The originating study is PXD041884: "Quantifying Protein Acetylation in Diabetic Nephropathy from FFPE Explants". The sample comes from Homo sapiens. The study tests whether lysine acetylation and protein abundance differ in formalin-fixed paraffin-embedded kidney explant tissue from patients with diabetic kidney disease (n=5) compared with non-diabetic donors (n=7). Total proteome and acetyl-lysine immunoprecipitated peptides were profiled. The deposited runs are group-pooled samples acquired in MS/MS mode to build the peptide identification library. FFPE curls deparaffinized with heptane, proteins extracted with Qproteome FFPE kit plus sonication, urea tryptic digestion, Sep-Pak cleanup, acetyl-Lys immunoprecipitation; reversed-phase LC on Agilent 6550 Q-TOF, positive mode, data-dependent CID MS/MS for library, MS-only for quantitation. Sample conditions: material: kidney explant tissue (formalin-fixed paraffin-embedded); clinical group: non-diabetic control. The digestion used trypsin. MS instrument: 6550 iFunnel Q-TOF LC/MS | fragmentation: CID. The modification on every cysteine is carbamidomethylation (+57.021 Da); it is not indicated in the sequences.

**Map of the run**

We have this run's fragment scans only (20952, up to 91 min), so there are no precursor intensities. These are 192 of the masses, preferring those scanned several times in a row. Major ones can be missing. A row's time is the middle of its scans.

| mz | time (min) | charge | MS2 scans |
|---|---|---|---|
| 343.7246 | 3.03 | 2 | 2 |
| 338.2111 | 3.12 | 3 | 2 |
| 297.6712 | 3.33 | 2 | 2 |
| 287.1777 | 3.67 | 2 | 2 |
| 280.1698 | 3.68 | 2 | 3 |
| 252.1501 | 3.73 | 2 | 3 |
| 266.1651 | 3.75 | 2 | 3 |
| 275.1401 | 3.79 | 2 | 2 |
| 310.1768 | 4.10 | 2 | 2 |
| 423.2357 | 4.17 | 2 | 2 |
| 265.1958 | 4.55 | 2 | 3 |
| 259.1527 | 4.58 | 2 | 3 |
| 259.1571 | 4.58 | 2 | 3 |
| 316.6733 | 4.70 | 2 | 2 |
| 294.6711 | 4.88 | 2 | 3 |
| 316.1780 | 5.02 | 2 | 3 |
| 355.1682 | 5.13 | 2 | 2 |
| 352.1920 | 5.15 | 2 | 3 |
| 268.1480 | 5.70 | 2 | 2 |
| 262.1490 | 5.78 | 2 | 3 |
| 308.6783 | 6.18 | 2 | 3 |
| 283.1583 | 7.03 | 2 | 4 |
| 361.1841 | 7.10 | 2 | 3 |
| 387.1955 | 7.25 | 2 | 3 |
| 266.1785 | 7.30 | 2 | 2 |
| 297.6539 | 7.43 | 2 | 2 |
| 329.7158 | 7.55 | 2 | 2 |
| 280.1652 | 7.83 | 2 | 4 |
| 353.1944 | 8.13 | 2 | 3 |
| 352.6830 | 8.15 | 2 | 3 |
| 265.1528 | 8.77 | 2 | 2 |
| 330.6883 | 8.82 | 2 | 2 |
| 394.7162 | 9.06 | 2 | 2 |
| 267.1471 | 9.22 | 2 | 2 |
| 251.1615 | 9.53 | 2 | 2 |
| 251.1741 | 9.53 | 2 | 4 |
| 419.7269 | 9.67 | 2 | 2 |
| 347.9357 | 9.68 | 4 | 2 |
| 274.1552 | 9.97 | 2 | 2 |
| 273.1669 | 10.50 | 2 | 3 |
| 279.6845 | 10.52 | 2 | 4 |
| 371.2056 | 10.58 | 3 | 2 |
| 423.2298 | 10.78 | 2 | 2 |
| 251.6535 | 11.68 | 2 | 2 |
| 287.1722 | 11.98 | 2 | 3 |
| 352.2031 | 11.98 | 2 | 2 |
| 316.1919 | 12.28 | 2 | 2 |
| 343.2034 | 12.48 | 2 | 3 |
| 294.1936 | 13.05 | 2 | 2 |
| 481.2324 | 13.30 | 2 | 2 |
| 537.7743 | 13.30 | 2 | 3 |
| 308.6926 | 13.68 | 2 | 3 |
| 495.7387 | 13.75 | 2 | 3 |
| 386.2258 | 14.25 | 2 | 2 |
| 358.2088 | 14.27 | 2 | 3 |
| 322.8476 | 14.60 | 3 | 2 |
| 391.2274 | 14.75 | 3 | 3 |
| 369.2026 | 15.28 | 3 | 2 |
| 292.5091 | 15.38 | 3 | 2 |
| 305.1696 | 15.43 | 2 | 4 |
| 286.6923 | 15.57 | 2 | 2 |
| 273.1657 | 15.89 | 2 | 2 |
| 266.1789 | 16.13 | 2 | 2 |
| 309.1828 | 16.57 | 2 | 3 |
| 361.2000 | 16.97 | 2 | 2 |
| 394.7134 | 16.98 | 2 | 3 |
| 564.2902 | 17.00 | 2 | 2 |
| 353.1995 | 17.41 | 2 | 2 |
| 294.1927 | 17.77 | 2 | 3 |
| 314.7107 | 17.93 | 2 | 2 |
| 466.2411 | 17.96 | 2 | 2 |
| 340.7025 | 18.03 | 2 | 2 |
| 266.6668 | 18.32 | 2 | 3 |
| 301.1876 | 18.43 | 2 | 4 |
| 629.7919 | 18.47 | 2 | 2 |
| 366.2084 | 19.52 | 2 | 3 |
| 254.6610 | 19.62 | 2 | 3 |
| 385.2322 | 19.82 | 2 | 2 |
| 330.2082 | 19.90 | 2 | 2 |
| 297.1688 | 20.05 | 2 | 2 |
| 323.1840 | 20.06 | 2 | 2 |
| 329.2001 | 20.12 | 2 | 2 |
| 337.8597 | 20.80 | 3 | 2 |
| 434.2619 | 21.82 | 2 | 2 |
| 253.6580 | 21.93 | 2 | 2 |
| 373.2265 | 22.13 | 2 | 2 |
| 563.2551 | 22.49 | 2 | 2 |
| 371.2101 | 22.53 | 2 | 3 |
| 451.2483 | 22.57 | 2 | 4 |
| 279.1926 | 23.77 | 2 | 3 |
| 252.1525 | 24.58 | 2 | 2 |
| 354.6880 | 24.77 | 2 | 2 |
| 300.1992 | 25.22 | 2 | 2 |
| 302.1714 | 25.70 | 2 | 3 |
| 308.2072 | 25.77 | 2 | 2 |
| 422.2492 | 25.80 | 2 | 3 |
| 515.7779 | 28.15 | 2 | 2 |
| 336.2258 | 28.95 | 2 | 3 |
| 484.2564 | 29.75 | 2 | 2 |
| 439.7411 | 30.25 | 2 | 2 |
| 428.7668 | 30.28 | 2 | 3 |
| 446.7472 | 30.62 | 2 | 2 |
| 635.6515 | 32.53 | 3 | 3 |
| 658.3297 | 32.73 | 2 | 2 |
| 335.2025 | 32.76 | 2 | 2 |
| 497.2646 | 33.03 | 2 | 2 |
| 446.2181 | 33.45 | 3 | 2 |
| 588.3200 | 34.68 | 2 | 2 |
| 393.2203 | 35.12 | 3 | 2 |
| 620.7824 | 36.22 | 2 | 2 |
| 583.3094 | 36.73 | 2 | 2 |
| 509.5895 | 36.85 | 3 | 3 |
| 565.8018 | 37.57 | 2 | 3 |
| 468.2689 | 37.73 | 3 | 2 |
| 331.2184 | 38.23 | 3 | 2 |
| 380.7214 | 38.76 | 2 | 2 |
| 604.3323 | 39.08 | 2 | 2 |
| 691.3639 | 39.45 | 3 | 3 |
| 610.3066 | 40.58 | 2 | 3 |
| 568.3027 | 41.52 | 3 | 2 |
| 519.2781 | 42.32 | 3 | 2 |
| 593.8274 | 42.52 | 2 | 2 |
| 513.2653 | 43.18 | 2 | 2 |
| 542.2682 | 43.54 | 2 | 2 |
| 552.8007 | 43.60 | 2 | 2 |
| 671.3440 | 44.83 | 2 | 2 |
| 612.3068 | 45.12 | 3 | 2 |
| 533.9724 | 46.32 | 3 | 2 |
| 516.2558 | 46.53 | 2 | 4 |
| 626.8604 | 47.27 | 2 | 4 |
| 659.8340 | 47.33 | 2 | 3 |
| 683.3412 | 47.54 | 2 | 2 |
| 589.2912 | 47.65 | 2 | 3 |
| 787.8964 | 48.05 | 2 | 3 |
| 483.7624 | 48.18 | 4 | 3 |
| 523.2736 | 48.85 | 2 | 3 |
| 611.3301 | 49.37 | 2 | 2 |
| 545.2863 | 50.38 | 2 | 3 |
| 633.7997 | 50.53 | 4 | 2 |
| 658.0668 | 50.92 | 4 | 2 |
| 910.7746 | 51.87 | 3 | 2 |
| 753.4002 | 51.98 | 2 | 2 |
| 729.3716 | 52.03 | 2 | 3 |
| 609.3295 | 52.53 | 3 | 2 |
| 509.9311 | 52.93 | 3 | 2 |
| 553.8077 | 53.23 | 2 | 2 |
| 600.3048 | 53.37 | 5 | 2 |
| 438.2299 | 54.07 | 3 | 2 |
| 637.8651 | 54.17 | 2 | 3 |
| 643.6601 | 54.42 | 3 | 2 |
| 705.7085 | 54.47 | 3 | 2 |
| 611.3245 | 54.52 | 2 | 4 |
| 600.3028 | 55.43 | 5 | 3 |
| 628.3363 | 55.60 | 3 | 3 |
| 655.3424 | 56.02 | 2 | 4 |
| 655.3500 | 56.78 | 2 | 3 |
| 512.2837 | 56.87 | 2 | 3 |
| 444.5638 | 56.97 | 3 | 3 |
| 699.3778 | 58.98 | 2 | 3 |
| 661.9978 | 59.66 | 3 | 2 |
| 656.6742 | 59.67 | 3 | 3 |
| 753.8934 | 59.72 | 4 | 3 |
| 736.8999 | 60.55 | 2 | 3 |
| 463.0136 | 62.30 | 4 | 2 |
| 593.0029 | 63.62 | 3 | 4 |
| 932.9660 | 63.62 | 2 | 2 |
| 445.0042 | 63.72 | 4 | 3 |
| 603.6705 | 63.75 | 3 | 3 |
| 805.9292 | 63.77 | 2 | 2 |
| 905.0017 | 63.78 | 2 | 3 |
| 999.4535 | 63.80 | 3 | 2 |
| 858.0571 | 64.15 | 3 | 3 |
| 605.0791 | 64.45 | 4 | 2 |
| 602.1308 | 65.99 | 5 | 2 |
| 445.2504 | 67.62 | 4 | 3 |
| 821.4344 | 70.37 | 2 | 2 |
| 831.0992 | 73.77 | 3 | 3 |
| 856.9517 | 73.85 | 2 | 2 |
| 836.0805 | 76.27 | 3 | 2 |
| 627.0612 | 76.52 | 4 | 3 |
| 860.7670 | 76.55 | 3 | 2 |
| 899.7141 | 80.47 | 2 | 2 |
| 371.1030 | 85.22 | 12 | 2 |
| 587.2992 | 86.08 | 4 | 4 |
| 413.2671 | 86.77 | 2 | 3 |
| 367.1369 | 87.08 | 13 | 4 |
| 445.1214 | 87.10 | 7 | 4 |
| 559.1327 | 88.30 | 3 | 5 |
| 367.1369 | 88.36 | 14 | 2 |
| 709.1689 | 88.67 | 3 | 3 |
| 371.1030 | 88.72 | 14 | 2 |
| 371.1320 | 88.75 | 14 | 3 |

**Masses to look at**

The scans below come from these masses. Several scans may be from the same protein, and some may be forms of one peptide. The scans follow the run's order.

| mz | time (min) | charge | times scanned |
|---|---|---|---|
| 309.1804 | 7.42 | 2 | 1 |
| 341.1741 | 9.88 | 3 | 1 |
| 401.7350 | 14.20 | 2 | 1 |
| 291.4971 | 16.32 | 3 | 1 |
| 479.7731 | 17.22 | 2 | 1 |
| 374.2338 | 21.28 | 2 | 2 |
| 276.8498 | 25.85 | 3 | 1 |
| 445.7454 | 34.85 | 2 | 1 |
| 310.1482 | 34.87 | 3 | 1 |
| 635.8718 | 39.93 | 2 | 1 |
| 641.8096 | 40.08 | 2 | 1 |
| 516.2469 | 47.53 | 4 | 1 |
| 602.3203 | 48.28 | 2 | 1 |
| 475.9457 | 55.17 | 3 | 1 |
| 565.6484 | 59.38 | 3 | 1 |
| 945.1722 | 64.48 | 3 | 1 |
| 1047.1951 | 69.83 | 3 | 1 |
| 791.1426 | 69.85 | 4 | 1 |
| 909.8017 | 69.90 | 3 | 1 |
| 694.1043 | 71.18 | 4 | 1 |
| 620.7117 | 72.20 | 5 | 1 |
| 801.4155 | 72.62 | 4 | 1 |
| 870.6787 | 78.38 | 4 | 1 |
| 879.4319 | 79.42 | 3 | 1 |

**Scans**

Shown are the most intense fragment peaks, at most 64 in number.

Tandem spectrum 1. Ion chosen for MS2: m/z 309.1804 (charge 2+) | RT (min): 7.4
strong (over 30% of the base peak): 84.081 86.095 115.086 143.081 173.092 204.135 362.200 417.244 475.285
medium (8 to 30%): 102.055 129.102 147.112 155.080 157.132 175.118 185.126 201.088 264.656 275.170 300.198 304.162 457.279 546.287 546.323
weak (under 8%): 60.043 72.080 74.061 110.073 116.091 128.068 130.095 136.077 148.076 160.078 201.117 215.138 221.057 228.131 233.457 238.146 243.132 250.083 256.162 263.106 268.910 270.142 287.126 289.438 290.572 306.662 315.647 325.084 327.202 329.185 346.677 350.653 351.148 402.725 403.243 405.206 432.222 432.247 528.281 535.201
Call: AALSAGK
P(correct): 90%
Source protein: 3-ketoacyl-CoA thiolase, mitochondrial (ACAA2, P42765) (or a close relative)
Interpreted peaks: imm S at 60.043; imm K-NH3 at 84.081; imm L/I at 86.095; a2 at 115.086; a2 isotope at 116.091; y1-H2O at 129.102; b2 at 143.081; y1 at 147.112; int. AL-CO at 157.132; y4-NH3 2+ at 173.092; int. AL at 185.126; y2 at 204.135; y5 2+ at 238.146; b3 at 256.162; y6-H2O 2+ at 264.656; y3 at 275.170; y4 at 362.200; y5-H2O at 457.279; y5 at 475.285; y6 at 546.323

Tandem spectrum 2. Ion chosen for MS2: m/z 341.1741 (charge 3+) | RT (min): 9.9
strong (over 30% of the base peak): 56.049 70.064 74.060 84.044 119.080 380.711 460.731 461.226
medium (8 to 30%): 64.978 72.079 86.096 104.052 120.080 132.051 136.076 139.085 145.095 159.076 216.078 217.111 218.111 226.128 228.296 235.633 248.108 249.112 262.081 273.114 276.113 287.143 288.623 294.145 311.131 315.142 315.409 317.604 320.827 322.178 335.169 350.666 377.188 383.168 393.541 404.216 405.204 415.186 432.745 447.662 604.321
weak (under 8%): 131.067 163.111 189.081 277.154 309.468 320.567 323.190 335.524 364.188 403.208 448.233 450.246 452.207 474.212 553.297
Call: TCRPGQFR
P(correct): 85%
Other contenders: none of these 15%
Source protein: Low-density lipoprotein receptor-related protein 2 (LRP2, P98164)
Interpreted peaks: imm P at 70.064; a1 at 74.060; imm Q-NH3 at 84.044; imm F at 120.080; y3-NH3 2+ at 217.111; b2 at 262.081; y5-NH3 2+ at 294.145; parent-H2O 3+ at 335.169; b6 2+ at 350.666; y6 2+ at 380.711; b7-H2O 2+ at 415.186; y3 at 450.246; y7 2+ at 460.731; y5 at 604.321

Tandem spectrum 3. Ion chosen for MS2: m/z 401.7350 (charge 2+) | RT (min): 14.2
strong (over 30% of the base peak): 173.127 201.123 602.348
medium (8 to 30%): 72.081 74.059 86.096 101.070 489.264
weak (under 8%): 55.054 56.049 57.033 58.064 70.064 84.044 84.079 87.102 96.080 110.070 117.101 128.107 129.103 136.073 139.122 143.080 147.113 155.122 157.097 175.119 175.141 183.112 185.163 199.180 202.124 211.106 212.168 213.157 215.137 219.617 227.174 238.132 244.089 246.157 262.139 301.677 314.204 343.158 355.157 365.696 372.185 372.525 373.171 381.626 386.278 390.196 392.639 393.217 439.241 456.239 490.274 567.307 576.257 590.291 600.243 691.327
Call: TVIVQDK
P(correct): 98%
Source protein: Low-density lipoprotein receptor-related protein 2 (LRP2, P98164)
Interpreted peaks: imm V at 72.081; a1 at 74.059; imm Q-NH3 at 84.044; imm L/I at 86.096; imm Q at 101.070; y1-H2O at 129.103; y1 at 147.113; a2 at 173.127; b2-H2O at 183.112; int. VI-CO at 185.163; b2 at 201.123; b2 isotope at 202.124; int. VI at 213.157; y2 at 262.139; y5 2+ at 301.677; b3 at 314.204; int. VQD at 343.158; y3-H2O at 372.185; y3-NH3 at 373.171; y3 at 390.196; parent-NH3 2+ at 393.217; y4 at 489.264; y5 at 602.348

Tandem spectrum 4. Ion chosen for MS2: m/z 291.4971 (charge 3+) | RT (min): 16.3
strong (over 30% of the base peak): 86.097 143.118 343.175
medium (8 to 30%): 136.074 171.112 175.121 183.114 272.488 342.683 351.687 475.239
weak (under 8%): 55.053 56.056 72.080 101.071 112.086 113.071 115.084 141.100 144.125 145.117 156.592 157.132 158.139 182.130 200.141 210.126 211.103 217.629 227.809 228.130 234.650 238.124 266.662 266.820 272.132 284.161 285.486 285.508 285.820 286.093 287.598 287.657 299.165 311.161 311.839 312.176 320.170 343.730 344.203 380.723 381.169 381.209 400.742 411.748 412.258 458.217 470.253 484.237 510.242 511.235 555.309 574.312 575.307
Call: GLQVYHR
P(correct): 95%
Source protein: Low-density lipoprotein receptor-related protein 2 (LRP2, P98164)
Interpreted peaks: imm V at 72.080; imm L/I at 86.097; imm Q at 101.071; imm R-NH3 at 112.086; imm Y at 136.074; a2 at 143.118; y2 2+ at 156.592; b2 at 171.112; y1 at 175.121; y3 2+ at 238.124; y6 3+ at 272.488; parent-NH3 3+ at 285.820; y4 2+ at 287.657; y2 at 312.176; y5-NH3 2+ at 343.175; y5 2+ at 351.687; b4-NH3 at 381.209; y3-NH3 at 458.217; y3 at 475.239; y4 at 574.312

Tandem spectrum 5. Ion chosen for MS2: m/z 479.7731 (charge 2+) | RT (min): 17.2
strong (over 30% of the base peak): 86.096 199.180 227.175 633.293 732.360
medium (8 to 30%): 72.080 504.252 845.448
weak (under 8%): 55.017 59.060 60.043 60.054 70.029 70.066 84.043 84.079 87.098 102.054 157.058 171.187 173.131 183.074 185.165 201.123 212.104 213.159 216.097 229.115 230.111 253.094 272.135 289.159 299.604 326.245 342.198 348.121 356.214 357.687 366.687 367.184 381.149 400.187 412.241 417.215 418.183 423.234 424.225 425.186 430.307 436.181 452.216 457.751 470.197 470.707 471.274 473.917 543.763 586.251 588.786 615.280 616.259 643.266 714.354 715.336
Call: ILVESQNR
P(correct): 90%
Source protein: Low-density lipoprotein receptor-related protein 2 (LRP2, P98164)
Interpreted peaks: imm S at 60.043; imm V at 72.080; imm E-H2O at 84.043; imm L/I at 86.096; imm L/I isotope at 87.098; imm E at 102.054; int. LV-CO at 185.165; a2 at 199.180; int. LV at 213.159; int. SQ at 216.097; b2 at 227.175; y2-NH3 at 272.135; y2 at 289.159; b3 at 326.245; y6-H2O 2+ at 357.687; y6 2+ at 366.687; y3-NH3 at 400.187; y3 at 417.215; y7 2+ at 423.234; y4 at 504.252; y5-H2O at 615.280; y5-NH3 at 616.259; y5 at 633.293; y6-H2O at 714.354; y6-NH3 at 715.336; y6 at 732.360; y7 at 845.448

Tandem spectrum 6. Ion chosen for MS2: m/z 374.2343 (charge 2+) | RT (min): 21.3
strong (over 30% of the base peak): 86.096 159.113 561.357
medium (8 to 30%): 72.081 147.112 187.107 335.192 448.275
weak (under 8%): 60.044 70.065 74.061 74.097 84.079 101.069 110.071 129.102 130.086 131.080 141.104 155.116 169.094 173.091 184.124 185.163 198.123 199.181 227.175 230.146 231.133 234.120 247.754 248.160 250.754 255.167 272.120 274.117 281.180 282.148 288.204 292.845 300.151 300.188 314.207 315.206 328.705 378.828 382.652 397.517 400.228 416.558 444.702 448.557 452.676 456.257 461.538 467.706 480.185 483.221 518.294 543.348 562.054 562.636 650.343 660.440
Call: SVIISTK
P(correct): 99%
Source protein: Low-density lipoprotein receptor-related protein 2 (LRP2, P98164)
Interpreted peaks: a1 at 60.044; imm V at 72.081; imm K-NH3 at 84.079; imm L/I at 86.096; y1-H2O at 129.102; y1-NH3 at 130.086; y1 at 147.112; a2 at 159.113; b2-H2O at 169.094; b2 at 187.107; int. II-CO at 199.181; int. II at 227.175; y2-H2O at 230.146; y2-NH3 at 231.133; y2 at 248.160; y5 2+ at 281.180; b3 at 300.188; int. IIS at 314.207; y3 at 335.192; y4 at 448.275; y5-H2O at 543.348; y5 at 561.357

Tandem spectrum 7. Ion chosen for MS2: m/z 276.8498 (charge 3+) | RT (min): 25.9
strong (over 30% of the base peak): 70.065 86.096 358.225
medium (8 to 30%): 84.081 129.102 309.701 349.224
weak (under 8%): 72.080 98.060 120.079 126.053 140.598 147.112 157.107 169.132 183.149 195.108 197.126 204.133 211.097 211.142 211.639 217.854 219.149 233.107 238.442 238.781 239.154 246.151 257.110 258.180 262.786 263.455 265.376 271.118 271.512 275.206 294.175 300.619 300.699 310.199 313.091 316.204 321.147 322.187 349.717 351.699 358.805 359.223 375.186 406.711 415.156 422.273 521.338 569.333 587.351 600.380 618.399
Call: LPPVFKK
P(correct): 99%
Source protein: 3-ketoacyl-CoA thiolase, mitochondrial (ACAA2, P42765)
Interpreted peaks: imm P at 70.065; imm V at 72.080; imm K-NH3 at 84.081; imm L/I at 86.096; imm F at 120.079; y1-H2O at 129.102; y1 at 147.112; int. PV-CO at 169.132; a2 at 183.149; int. PV at 197.126; b2 at 211.142; y3 2+ at 211.639; y6 3+ at 239.154; y2-NH3 at 258.180; y2 at 275.206; y5 2+ at 309.701; y6-NH3 2+ at 349.717; y6 2+ at 358.225; y3 at 422.273; y4 at 521.338; y5 at 618.399

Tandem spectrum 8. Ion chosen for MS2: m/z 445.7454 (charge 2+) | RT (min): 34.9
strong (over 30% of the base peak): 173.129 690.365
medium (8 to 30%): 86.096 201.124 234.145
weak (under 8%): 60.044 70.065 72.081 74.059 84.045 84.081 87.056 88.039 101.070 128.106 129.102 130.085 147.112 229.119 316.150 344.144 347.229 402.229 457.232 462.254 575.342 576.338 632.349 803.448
Call: SLDLDISK
P(correct): 99%
Source protein: 3-ketoacyl-CoA thiolase, mitochondrial (ACAA2, P42765)
Interpreted peaks: a1 at 60.044; imm K-NH3 at 84.081; imm L/I at 86.096; imm D at 88.039; y1-H2O at 129.102; y1-NH3 at 130.085; y1 at 147.112; a2 at 173.129; b2 at 201.124; int. LD at 229.119; y2 at 234.145; b3 at 316.150; int. DLD at 344.144; y3 at 347.229; y7 2+ at 402.229; int. LDLD at 457.232; y4 at 462.254; y5 at 575.342; y6 at 690.365; y7 at 803.448

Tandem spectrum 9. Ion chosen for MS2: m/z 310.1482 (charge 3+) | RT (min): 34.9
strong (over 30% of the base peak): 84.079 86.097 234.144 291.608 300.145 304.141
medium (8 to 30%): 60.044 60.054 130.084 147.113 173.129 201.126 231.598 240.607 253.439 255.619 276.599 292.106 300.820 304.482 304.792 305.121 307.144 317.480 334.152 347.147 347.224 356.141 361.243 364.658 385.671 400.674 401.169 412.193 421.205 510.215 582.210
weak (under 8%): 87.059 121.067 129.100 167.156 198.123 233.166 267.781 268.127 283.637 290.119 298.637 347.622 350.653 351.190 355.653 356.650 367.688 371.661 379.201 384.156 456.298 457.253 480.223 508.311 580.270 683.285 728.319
Compared with scan 8, the neutral mass is about 37.95 Da heavier. Recurring here: that scan's b2, y1, y2 and y3. Moved by the same mass, divided by the ion's charge: that scan's y6 to 728.319, y7 2+ to 421.205.
Call: SLDLDISK with a calcium ion in place of two protons (+37.947 Da) (unlocalised)
P(correct): 90%
Source protein: 3-ketoacyl-CoA thiolase, mitochondrial (ACAA2, P42765)
Interpreted peaks: a1 at 60.044; imm K-NH3 at 84.079; imm L/I at 86.097; y1-H2O at 129.100; y1-NH3 at 130.084; y1 at 147.113; a2 at 173.129; b2 at 201.126; y2 at 234.144; y5-NH3 2+ at 298.637; parent-H2O 3+ at 304.141; y5 2+ at 307.144; y3 at 347.224; y6-H2O 2+ at 355.653; y6-NH3 2+ at 356.141; y6 2+ at 364.658; y7-H2O 2+ at 412.193; y7 2+ at 421.205; b5 at 582.210; y6 at 728.319

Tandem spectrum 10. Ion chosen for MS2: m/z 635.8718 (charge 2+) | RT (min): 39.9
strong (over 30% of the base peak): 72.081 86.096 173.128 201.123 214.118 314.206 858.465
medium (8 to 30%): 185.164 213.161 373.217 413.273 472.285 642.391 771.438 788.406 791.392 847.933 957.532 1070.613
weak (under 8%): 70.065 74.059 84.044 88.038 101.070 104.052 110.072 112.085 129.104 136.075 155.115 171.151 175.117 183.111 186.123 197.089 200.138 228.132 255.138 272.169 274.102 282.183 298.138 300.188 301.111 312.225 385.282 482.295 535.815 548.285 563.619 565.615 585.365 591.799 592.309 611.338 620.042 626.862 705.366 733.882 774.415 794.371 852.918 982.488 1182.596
Call: TVLVSEGIVTPR
P(correct): 99%
Source protein: Low-density lipoprotein receptor-related protein 2 (LRP2, P98164)
Interpreted peaks: imm P at 70.065; imm V at 72.081; a1 at 74.059; imm E-H2O at 84.044; imm L/I at 86.096; imm R-NH3 at 112.085; a2 at 173.128; y1 at 175.117; b2-H2O at 183.111; b2 at 201.123; y2 at 272.169; int. SEG at 274.102; int. LVS at 300.188; int. VLV at 312.225; b3 at 314.206; y3 at 373.217; b4 at 413.273; y4 at 472.285; b5-H2O at 482.295; y10 2+ at 535.815; y5 at 585.365; b6-H2O at 611.338; parent-H2O 2+ at 626.862; y6 at 642.391; y7 at 771.438; y8 at 858.465; y9 at 957.532; y10 at 1070.613

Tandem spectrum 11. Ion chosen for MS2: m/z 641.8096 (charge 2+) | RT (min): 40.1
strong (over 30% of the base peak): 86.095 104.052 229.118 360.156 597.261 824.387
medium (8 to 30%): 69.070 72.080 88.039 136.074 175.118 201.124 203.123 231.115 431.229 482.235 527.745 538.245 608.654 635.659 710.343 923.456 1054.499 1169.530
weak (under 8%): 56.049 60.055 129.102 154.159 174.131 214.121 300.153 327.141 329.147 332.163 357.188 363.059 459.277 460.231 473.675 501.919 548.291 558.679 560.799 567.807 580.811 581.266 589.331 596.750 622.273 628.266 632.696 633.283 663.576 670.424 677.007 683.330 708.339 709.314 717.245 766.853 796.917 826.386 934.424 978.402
Call: IDMVNLDGSYR
P(correct): 99%
Source protein: Low-density lipoprotein receptor-related protein 2 (LRP2, P98164)
Interpreted peaks: imm V at 72.080; imm L/I at 86.095; imm D at 88.039; imm M at 104.052; imm Y at 136.074; y1 at 175.118; a2 at 201.124; int. MV-CO at 203.123; b2 at 229.118; int. MV at 231.115; a3 at 332.163; b3 at 360.156; y4 at 482.235; y9 2+ at 527.745; y5 at 597.261; parent-NH3 2+ at 633.283; y6 at 710.343; y7 at 824.387; y8 at 923.456; y9 at 1054.499; y10 at 1169.530

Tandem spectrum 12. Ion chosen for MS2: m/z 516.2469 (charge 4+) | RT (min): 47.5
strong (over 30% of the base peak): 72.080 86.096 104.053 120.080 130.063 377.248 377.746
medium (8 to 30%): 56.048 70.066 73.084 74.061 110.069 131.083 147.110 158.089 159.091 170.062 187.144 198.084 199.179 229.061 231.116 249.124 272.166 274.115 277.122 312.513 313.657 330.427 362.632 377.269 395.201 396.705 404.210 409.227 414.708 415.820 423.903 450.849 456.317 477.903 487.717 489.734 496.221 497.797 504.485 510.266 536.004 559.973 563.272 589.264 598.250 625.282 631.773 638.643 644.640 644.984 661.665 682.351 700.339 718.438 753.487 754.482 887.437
Call: MNEHLLFWSDWGHHPR
P(correct): 90%
Source protein: Low-density lipoprotein receptor-related protein 2 (LRP2, P98164)
Interpreted peaks: imm P at 70.066; imm L/I at 86.096; imm M at 104.053; imm H at 110.069; imm F at 120.080; y1-NH3 at 158.089; imm W at 159.091; b2-NH3 at 229.061; y2 at 272.166; y6 2+ at 395.201; y3 at 409.227; y8-NH3 2+ at 487.717; y8 2+ at 496.221; y13 3+ at 563.272; y9 2+ at 589.264; b5 at 625.282

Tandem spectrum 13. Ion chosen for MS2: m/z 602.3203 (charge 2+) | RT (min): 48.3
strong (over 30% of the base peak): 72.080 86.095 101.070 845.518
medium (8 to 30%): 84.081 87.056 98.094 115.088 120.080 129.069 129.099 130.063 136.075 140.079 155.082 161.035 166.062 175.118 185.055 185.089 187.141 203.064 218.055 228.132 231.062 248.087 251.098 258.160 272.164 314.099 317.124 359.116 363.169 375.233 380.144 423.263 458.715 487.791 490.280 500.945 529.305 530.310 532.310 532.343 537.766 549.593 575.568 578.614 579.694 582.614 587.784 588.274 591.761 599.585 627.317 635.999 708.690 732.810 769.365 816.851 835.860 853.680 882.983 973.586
Call: DDQPFLITVR
P(correct): 90%
Source protein: Low-density lipoprotein receptor-related protein 2 (LRP2, P98164)
Interpreted peaks: imm V at 72.080; imm L/I at 86.095; imm Q at 101.070; imm F at 120.080; y1 at 175.118; a2 at 203.064; b2 at 231.062; b3 at 359.116; y3 at 375.233; y7 2+ at 423.263; y7 at 845.518; y8 at 973.586

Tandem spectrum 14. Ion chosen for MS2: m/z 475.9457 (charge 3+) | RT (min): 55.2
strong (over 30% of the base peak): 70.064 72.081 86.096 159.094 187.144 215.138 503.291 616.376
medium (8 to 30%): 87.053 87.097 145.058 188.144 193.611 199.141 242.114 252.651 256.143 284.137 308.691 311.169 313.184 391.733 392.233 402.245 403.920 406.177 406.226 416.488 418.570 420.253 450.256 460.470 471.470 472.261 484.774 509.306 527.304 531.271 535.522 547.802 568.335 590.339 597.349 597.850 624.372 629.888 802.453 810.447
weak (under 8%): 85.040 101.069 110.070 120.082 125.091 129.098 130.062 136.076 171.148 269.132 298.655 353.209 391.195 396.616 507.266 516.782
Call: TLVVNPWLTQVR
P(correct): 99%
Source protein: Low-density lipoprotein receptor-related protein 2 (LRP2, P98164)
Interpreted peaks: imm P at 70.064; imm V at 72.081; imm L/I at 86.096; imm N at 87.053; imm Q at 101.069; int. VV-CO at 171.148; a2 at 187.144; int. VV at 199.141; b2 at 215.138; int. PW-CO at 256.143; int. PW at 284.137; y5 2+ at 308.691; int. VNP at 311.169; int. VVN at 313.184; y3 at 402.245; y7 2+ at 450.256; y4 at 503.291; b5-H2O at 509.306; y9-H2O 2+ at 547.802; y5 at 616.376; b6 at 624.372; y6 at 802.453; b7 at 810.447

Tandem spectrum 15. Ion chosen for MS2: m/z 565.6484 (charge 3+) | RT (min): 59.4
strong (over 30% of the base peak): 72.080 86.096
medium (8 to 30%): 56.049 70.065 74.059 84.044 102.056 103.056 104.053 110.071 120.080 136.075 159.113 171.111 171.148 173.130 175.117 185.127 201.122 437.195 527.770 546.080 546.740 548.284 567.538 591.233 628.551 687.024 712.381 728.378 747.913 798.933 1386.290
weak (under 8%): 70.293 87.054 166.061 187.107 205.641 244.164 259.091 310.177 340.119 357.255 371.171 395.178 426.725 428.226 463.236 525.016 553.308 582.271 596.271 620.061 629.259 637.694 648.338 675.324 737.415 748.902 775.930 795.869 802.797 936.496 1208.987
Call: not identified

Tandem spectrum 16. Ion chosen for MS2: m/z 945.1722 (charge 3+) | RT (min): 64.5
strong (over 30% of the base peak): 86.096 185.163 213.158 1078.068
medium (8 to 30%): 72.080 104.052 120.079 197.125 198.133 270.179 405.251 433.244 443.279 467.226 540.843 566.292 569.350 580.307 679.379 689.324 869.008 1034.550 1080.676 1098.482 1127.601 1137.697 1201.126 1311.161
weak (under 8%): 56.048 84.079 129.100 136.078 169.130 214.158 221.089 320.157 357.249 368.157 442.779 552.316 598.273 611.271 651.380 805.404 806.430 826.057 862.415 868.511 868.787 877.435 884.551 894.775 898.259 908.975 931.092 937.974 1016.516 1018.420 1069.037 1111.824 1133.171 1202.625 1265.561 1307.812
Call: IVGYFVSGCDPSIMGIGPVPAISGALKK
P(correct): 90%
Source protein: 3-ketoacyl-CoA thiolase, mitochondrial (ACAA2, P42765)
Interpreted peaks: imm V at 72.080; imm K-NH3 at 84.079; imm L/I at 86.096; imm M at 104.052; imm F at 120.079; imm Y at 136.078; a2 at 185.163; b2 at 213.158; int. GY at 221.089; b3 at 270.179; int. VGY at 320.157; int. GYF at 368.157; a4 at 405.251; b4 at 433.244; y9 2+ at 442.779; int. VGYF at 467.226; y11 2+ at 540.843; a5 at 552.316; y12 2+ at 569.350; b5 at 580.307; a6 at 651.380; b6 at 679.379; y18 2+ at 868.511; y18 2+ isotope at 869.008; y9 at 884.551; y21 2+ at 1034.550; y22 2+ at 1078.068; y11 at 1080.676; b10 at 1098.482; y23 2+ at 1127.601; y12 at 1137.697; y24 2+ at 1201.126; y14 at 1307.812; y26 2+ at 1311.161

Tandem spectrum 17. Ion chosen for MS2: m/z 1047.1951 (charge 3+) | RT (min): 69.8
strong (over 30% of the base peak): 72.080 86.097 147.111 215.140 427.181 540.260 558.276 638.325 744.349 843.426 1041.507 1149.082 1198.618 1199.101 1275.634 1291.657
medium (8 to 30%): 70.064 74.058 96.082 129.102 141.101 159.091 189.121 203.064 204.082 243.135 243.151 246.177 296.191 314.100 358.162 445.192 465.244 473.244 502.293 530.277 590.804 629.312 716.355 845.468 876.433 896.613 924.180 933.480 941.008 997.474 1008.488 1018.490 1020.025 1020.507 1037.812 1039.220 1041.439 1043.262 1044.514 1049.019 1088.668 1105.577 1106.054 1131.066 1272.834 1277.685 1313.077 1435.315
Call: LEDSLWVSLTDQHVQLPMAMTAENLAVK
P(correct): 99%
Source protein: 3-ketoacyl-CoA thiolase, mitochondrial (ACAA2, P42765)
Interpreted peaks: imm P at 70.064; imm V at 72.080; imm T at 74.058; imm L/I at 86.097; y1-H2O at 129.102; y1 at 147.111; imm W at 159.091; int. DS at 203.064; a2 at 215.140; b2 at 243.135; y2 at 246.177; b3 at 358.162; b4-H2O at 427.181; b4 at 445.192; b5-H2O at 540.260; b5 at 558.276; y12-H2O 2+ at 629.312; y12 2+ at 638.325; b6 at 744.349; b7 at 843.426; y8 at 845.468; b15 2+ at 876.433; y17 2+ at 941.008; parent-NH3 3+ at 1041.507; y19 2+ at 1049.019; y20 2+ at 1105.577; y21 2+ at 1149.082; y22 2+ at 1198.618; y12 at 1275.634; y23 2+ at 1291.657

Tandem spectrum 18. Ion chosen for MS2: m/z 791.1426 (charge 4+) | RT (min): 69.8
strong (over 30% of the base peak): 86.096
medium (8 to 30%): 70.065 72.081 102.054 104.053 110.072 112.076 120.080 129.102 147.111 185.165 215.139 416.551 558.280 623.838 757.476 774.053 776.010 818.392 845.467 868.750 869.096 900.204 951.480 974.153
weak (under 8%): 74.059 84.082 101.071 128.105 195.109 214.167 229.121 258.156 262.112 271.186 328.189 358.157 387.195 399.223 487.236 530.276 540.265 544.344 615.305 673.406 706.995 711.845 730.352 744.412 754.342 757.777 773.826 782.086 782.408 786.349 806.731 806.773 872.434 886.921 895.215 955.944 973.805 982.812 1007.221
Call: LEDSLWVSLTDQHVQLPMAMTAENLAVK with a sodium ion in place of a proton (+21.982 Da) (unlocalised)
P(correct): 25%
Other contenders: none of these 75%
Source protein: 3-ketoacyl-CoA thiolase, mitochondrial (ACAA2, P42765), if the peptide is right
Interpreted peaks: imm P at 70.065; imm V at 72.081; y1 2+ at 74.059; imm L/I at 86.096; imm Q at 101.071; imm E at 102.054; imm M at 104.053; imm H at 110.072; y1-H2O at 129.102; y1 at 147.111; a2 at 215.139; y6-H2O 2+ at 328.189; b3 at 358.157; a5 at 530.276; b5-H2O at 540.265; y5 at 544.344; b5 at 558.280; y19 3+ at 706.995; y7 at 744.412; y22 3+ at 806.731; y8 at 845.467; y23 3+ at 868.750; y26 3+ at 973.805

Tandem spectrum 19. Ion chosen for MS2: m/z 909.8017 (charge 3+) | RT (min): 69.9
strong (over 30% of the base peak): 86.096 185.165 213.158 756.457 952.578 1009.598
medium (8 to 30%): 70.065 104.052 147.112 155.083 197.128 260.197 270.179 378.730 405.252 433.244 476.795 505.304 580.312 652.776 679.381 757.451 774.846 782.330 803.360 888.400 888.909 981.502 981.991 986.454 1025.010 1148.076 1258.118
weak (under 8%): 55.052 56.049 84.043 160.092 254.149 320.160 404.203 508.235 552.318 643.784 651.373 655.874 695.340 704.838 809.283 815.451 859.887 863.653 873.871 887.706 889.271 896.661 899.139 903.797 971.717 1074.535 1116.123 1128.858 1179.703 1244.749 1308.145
Compared with scan 16, the neutral mass is about 106.11 Da lighter. Shared peaks include that scan's b2, b3, b4, b5 and b6. Shifted by that mass, divided by the ion's charge: that scan's y21 2+ to 981.502 (y20 2+ here), y22 2+ to 1025.010 (y21 2+ here), y23 2+ to 1074.535 (y22 2+ here), y24 2+ to 1148.076 (y23 2+ here), y26 2+ to 1258.118 (y25 2+ here).
Call: IVGYFVSGCDPSIMGIGPVPAISGALK plus a sodium ion in place of a proton (+21.982 Da), site not determined
P(correct): 90%
Source protein: 3-ketoacyl-CoA thiolase, mitochondrial (ACAA2, P42765)
Interpreted peaks: imm P at 70.065; imm L/I at 86.096; imm M at 104.052; y1 at 147.112; a2 at 185.165; int. PV at 197.128; b2 at 213.158; int. GPV at 254.149; y2 at 260.197; b3 at 270.179; int. VGY at 320.160; y8 2+ at 378.730; b4 at 433.244; y10 2+ at 476.795; y11 2+ at 505.304; a5 at 552.318; b5 at 580.312; y14 2+ at 655.874; b6 at 679.381; y8 at 756.457; parent-H2O 3+ at 903.797; y10 at 952.578; y20 2+ at 981.502; y11 at 1009.598; y21 2+ at 1025.010; y22 2+ at 1074.535; y23 2+ at 1148.076; y13 at 1179.703; y25 2+ at 1258.118

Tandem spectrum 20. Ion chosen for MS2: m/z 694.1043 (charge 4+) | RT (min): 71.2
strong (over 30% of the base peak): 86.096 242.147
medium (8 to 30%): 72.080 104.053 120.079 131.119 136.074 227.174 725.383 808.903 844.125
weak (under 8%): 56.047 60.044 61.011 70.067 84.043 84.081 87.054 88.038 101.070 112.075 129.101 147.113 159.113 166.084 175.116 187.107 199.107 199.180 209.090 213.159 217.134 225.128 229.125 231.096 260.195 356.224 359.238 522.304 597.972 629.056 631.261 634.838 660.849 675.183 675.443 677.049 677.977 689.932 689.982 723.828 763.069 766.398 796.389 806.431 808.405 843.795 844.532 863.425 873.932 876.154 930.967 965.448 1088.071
Call: unassigned

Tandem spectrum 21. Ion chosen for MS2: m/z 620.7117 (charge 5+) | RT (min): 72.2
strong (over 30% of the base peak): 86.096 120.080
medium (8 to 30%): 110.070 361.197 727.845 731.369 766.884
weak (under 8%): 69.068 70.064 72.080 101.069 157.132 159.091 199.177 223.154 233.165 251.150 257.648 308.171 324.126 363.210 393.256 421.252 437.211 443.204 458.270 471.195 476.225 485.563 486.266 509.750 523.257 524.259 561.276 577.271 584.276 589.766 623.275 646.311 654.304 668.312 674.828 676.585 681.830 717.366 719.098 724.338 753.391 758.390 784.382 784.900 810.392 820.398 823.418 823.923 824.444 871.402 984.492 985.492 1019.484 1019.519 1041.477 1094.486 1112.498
Call: LGHIEQMTHPFGLAIFGEHLFFTDWR
P(correct): 99%
Source protein: Low-density lipoprotein receptor-related protein 2 (LRP2, P98164)
Interpreted peaks: imm P at 70.064; imm L/I at 86.096; imm Q at 101.069; imm H at 110.070; imm F at 120.080; imm W at 159.091; int. HI-CO at 223.154; int. HI at 251.150; b3 at 308.171; int. GEH at 324.126; y2 at 361.197; a4 at 393.256; b4 at 421.252; int. GHIE at 437.211; int. FGEH at 471.195; y3 at 476.225; y11 3+ at 485.563; int. PFGLA at 486.266; y12 3+ at 523.257; b9 2+ at 524.259; y8 2+ at 561.276; y4 at 577.271; b11 2+ at 646.311; y10 2+ at 654.304; b12 2+ at 674.828; y5 at 724.338; y11 2+ at 727.845; b13 2+ at 731.369; b14 2+ at 766.884; y12 2+ at 784.382; b15 2+ at 823.418; b15 2+ isotope at 823.923; y6 at 871.402; y7 at 984.492

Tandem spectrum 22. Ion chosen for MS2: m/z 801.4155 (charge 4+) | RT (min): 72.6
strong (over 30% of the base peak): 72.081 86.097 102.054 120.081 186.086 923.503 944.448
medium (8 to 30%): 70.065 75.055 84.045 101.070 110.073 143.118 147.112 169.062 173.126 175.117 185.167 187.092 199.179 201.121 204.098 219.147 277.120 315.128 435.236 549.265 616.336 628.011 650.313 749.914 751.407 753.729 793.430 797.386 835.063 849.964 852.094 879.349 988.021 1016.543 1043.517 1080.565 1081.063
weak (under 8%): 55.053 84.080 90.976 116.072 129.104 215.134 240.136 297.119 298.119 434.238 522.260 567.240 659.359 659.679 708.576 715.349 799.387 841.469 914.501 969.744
Call: TVVHGGSLIPHPFGVSLFEGQVFFTDWTK
P(correct): 99%
Source protein: Low-density lipoprotein receptor-related protein 2 (LRP2, P98164)
Interpreted peaks: imm P at 70.065; imm V at 72.081; imm E-H2O at 84.045; imm K-NH3 at 84.080; imm L/I at 86.097; imm Q at 101.070; imm E at 102.054; imm H at 110.073; y2-NH3 2+ at 116.072; imm F at 120.081; y1 at 147.112; a2 at 173.126; int. GQ at 186.086; b2 at 201.121; int. FE at 277.120; int. EGQ-H2O at 297.119; int. EGQ at 315.128; y3 at 434.238; y8 2+ at 522.260; y4 at 549.265; y5 at 650.313; b15 2+ at 749.914; b8 at 751.407; b22 3+ at 753.729; b16 2+ at 793.430; y6 at 797.386; b17 2+ at 849.964; b18-H2O 2+ at 914.501; b18 2+ at 923.503; y7 at 944.448; b19 2+ at 988.021; b20 2+ at 1016.543; y8 at 1043.517; b21 2+ at 1080.565; b21 2+ isotope at 1081.063

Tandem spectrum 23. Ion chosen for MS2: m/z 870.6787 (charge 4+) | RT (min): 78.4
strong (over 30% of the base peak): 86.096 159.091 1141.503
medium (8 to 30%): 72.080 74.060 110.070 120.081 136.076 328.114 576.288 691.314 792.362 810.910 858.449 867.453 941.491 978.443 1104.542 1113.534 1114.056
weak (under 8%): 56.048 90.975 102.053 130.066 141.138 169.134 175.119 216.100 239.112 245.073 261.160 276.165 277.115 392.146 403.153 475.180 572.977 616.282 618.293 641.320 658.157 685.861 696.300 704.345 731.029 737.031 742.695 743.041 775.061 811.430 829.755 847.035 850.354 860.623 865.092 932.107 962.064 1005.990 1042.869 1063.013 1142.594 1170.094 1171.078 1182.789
Call: HTVYDGALPHPFAITIFEDTIYWTDWNTR
P(correct): 90%
Source protein: Low-density lipoprotein receptor-related protein 2 (LRP2, P98164)
Interpreted peaks: imm V at 72.080; imm T at 74.060; imm L/I at 86.096; imm E at 102.053; imm H at 110.070; imm F at 120.081; imm Y at 136.076; imm W at 159.091; y1 at 175.119; b2 at 239.112; int. IF at 261.160; y2 at 276.165; int. FED at 392.146; y4 at 576.288; y5 at 691.314; b20 3+ at 742.695; y6 at 792.362; b15 2+ at 810.910; b16-H2O 2+ at 858.449; b16 2+ at 867.453; y7 at 978.443; b19 2+ at 1063.013; b20-H2O 2+ at 1104.542; b20 2+ at 1113.534; y8 at 1141.503; b21 2+ at 1170.094

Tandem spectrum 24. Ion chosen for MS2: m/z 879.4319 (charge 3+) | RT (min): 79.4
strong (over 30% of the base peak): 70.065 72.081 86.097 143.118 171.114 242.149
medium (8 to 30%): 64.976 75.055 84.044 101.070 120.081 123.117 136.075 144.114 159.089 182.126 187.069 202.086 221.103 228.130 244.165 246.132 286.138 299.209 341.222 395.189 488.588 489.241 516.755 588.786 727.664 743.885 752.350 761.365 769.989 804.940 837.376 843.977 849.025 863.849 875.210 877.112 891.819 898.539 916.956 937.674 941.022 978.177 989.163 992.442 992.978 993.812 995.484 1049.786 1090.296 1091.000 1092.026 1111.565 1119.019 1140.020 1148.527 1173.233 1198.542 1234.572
Call: none found

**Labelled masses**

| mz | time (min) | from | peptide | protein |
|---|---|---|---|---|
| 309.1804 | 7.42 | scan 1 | AALSAGK | ACAA2 (or a close relative) |
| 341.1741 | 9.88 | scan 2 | TCRPGQFR | LRP2 |
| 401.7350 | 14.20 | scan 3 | TVIVQDK | LRP2 |
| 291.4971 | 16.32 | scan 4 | GLQVYHR | LRP2 |
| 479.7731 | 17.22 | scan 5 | ILVESQNR | LRP2 |
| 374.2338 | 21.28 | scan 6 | SVIISTK | LRP2 |
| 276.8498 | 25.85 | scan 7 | LPPVFKK | ACAA2 |
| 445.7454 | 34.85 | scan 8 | SLDLDISK | ACAA2 |
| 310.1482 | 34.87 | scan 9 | SLDLDISK with a calcium ion in place of two protons (+37.947 Da) (unlocalised) | ACAA2 |
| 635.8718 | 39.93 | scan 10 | TVLVSEGIVTPR | LRP2 |
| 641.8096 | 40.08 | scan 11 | IDMVNLDGSYR | LRP2 |
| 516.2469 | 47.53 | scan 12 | MNEHLLFWSDWGHHPR | LRP2 |
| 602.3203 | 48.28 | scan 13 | DDQPFLITVR | LRP2 |
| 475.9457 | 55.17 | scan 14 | TLVVNPWLTQVR | LRP2 |
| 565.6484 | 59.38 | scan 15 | no label | - |
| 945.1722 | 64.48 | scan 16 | IVGYFVSGCDPSIMGIGPVPAISGALKK | ACAA2 |
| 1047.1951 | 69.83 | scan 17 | LEDSLWVSLTDQHVQLPMAMTAENLAVK | ACAA2 |
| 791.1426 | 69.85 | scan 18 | LEDSLWVSLTDQHVQLPMAMTAENLAVK with a sodium ion in place of a proton (+21.982 Da); the site is not settled (only a guess) | ACAA2, if the peptide is right |
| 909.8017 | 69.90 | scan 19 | IVGYFVSGCDPSIMGIGPVPAISGALK with a sodium ion in place of a proton (+21.982 Da); the site is not settled | ACAA2 |
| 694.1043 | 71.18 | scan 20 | no label | - |
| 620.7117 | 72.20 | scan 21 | LGHIEQMTHPFGLAIFGEHLFFTDWR | LRP2 |
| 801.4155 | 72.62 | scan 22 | TVVHGGSLIPHPFGVSLFEGQVFFTDWTK | LRP2 |
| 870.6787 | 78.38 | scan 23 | HTVYDGALPHPFAITIFEDTIYWTDWNTR | LRP2 |
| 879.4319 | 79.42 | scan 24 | no label | - |

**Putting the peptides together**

- Scans 1, 7, 8, 9, 16, 17 and 19: 6 peptides of 3-ketoacyl-CoA thiolase, mitochondrial (ACAA2, P42765). These scans cover residues 39-45, 144-171, 235-241, 279-306 and 333-340 of its 397 residues. 1 of the peptides could also come from a close relative. Scan 18 may belong here too.
- Scans 2, 3, 4, 5, 6, 10, 11, 12, 13, 14, 21, 22 and 23: 13 peptides of Low-density lipoprotein receptor-related protein 2 (LRP2, P98164). These scans cover residues 416-423, 491-501, 593-621, 907-932, 1563-1578, 1590-1596, 1743-1752, 2006-2012, 2226-2237, 3357-3363, 3400-3428, 3634-3641 and 4308-4319 of its 4655 residues.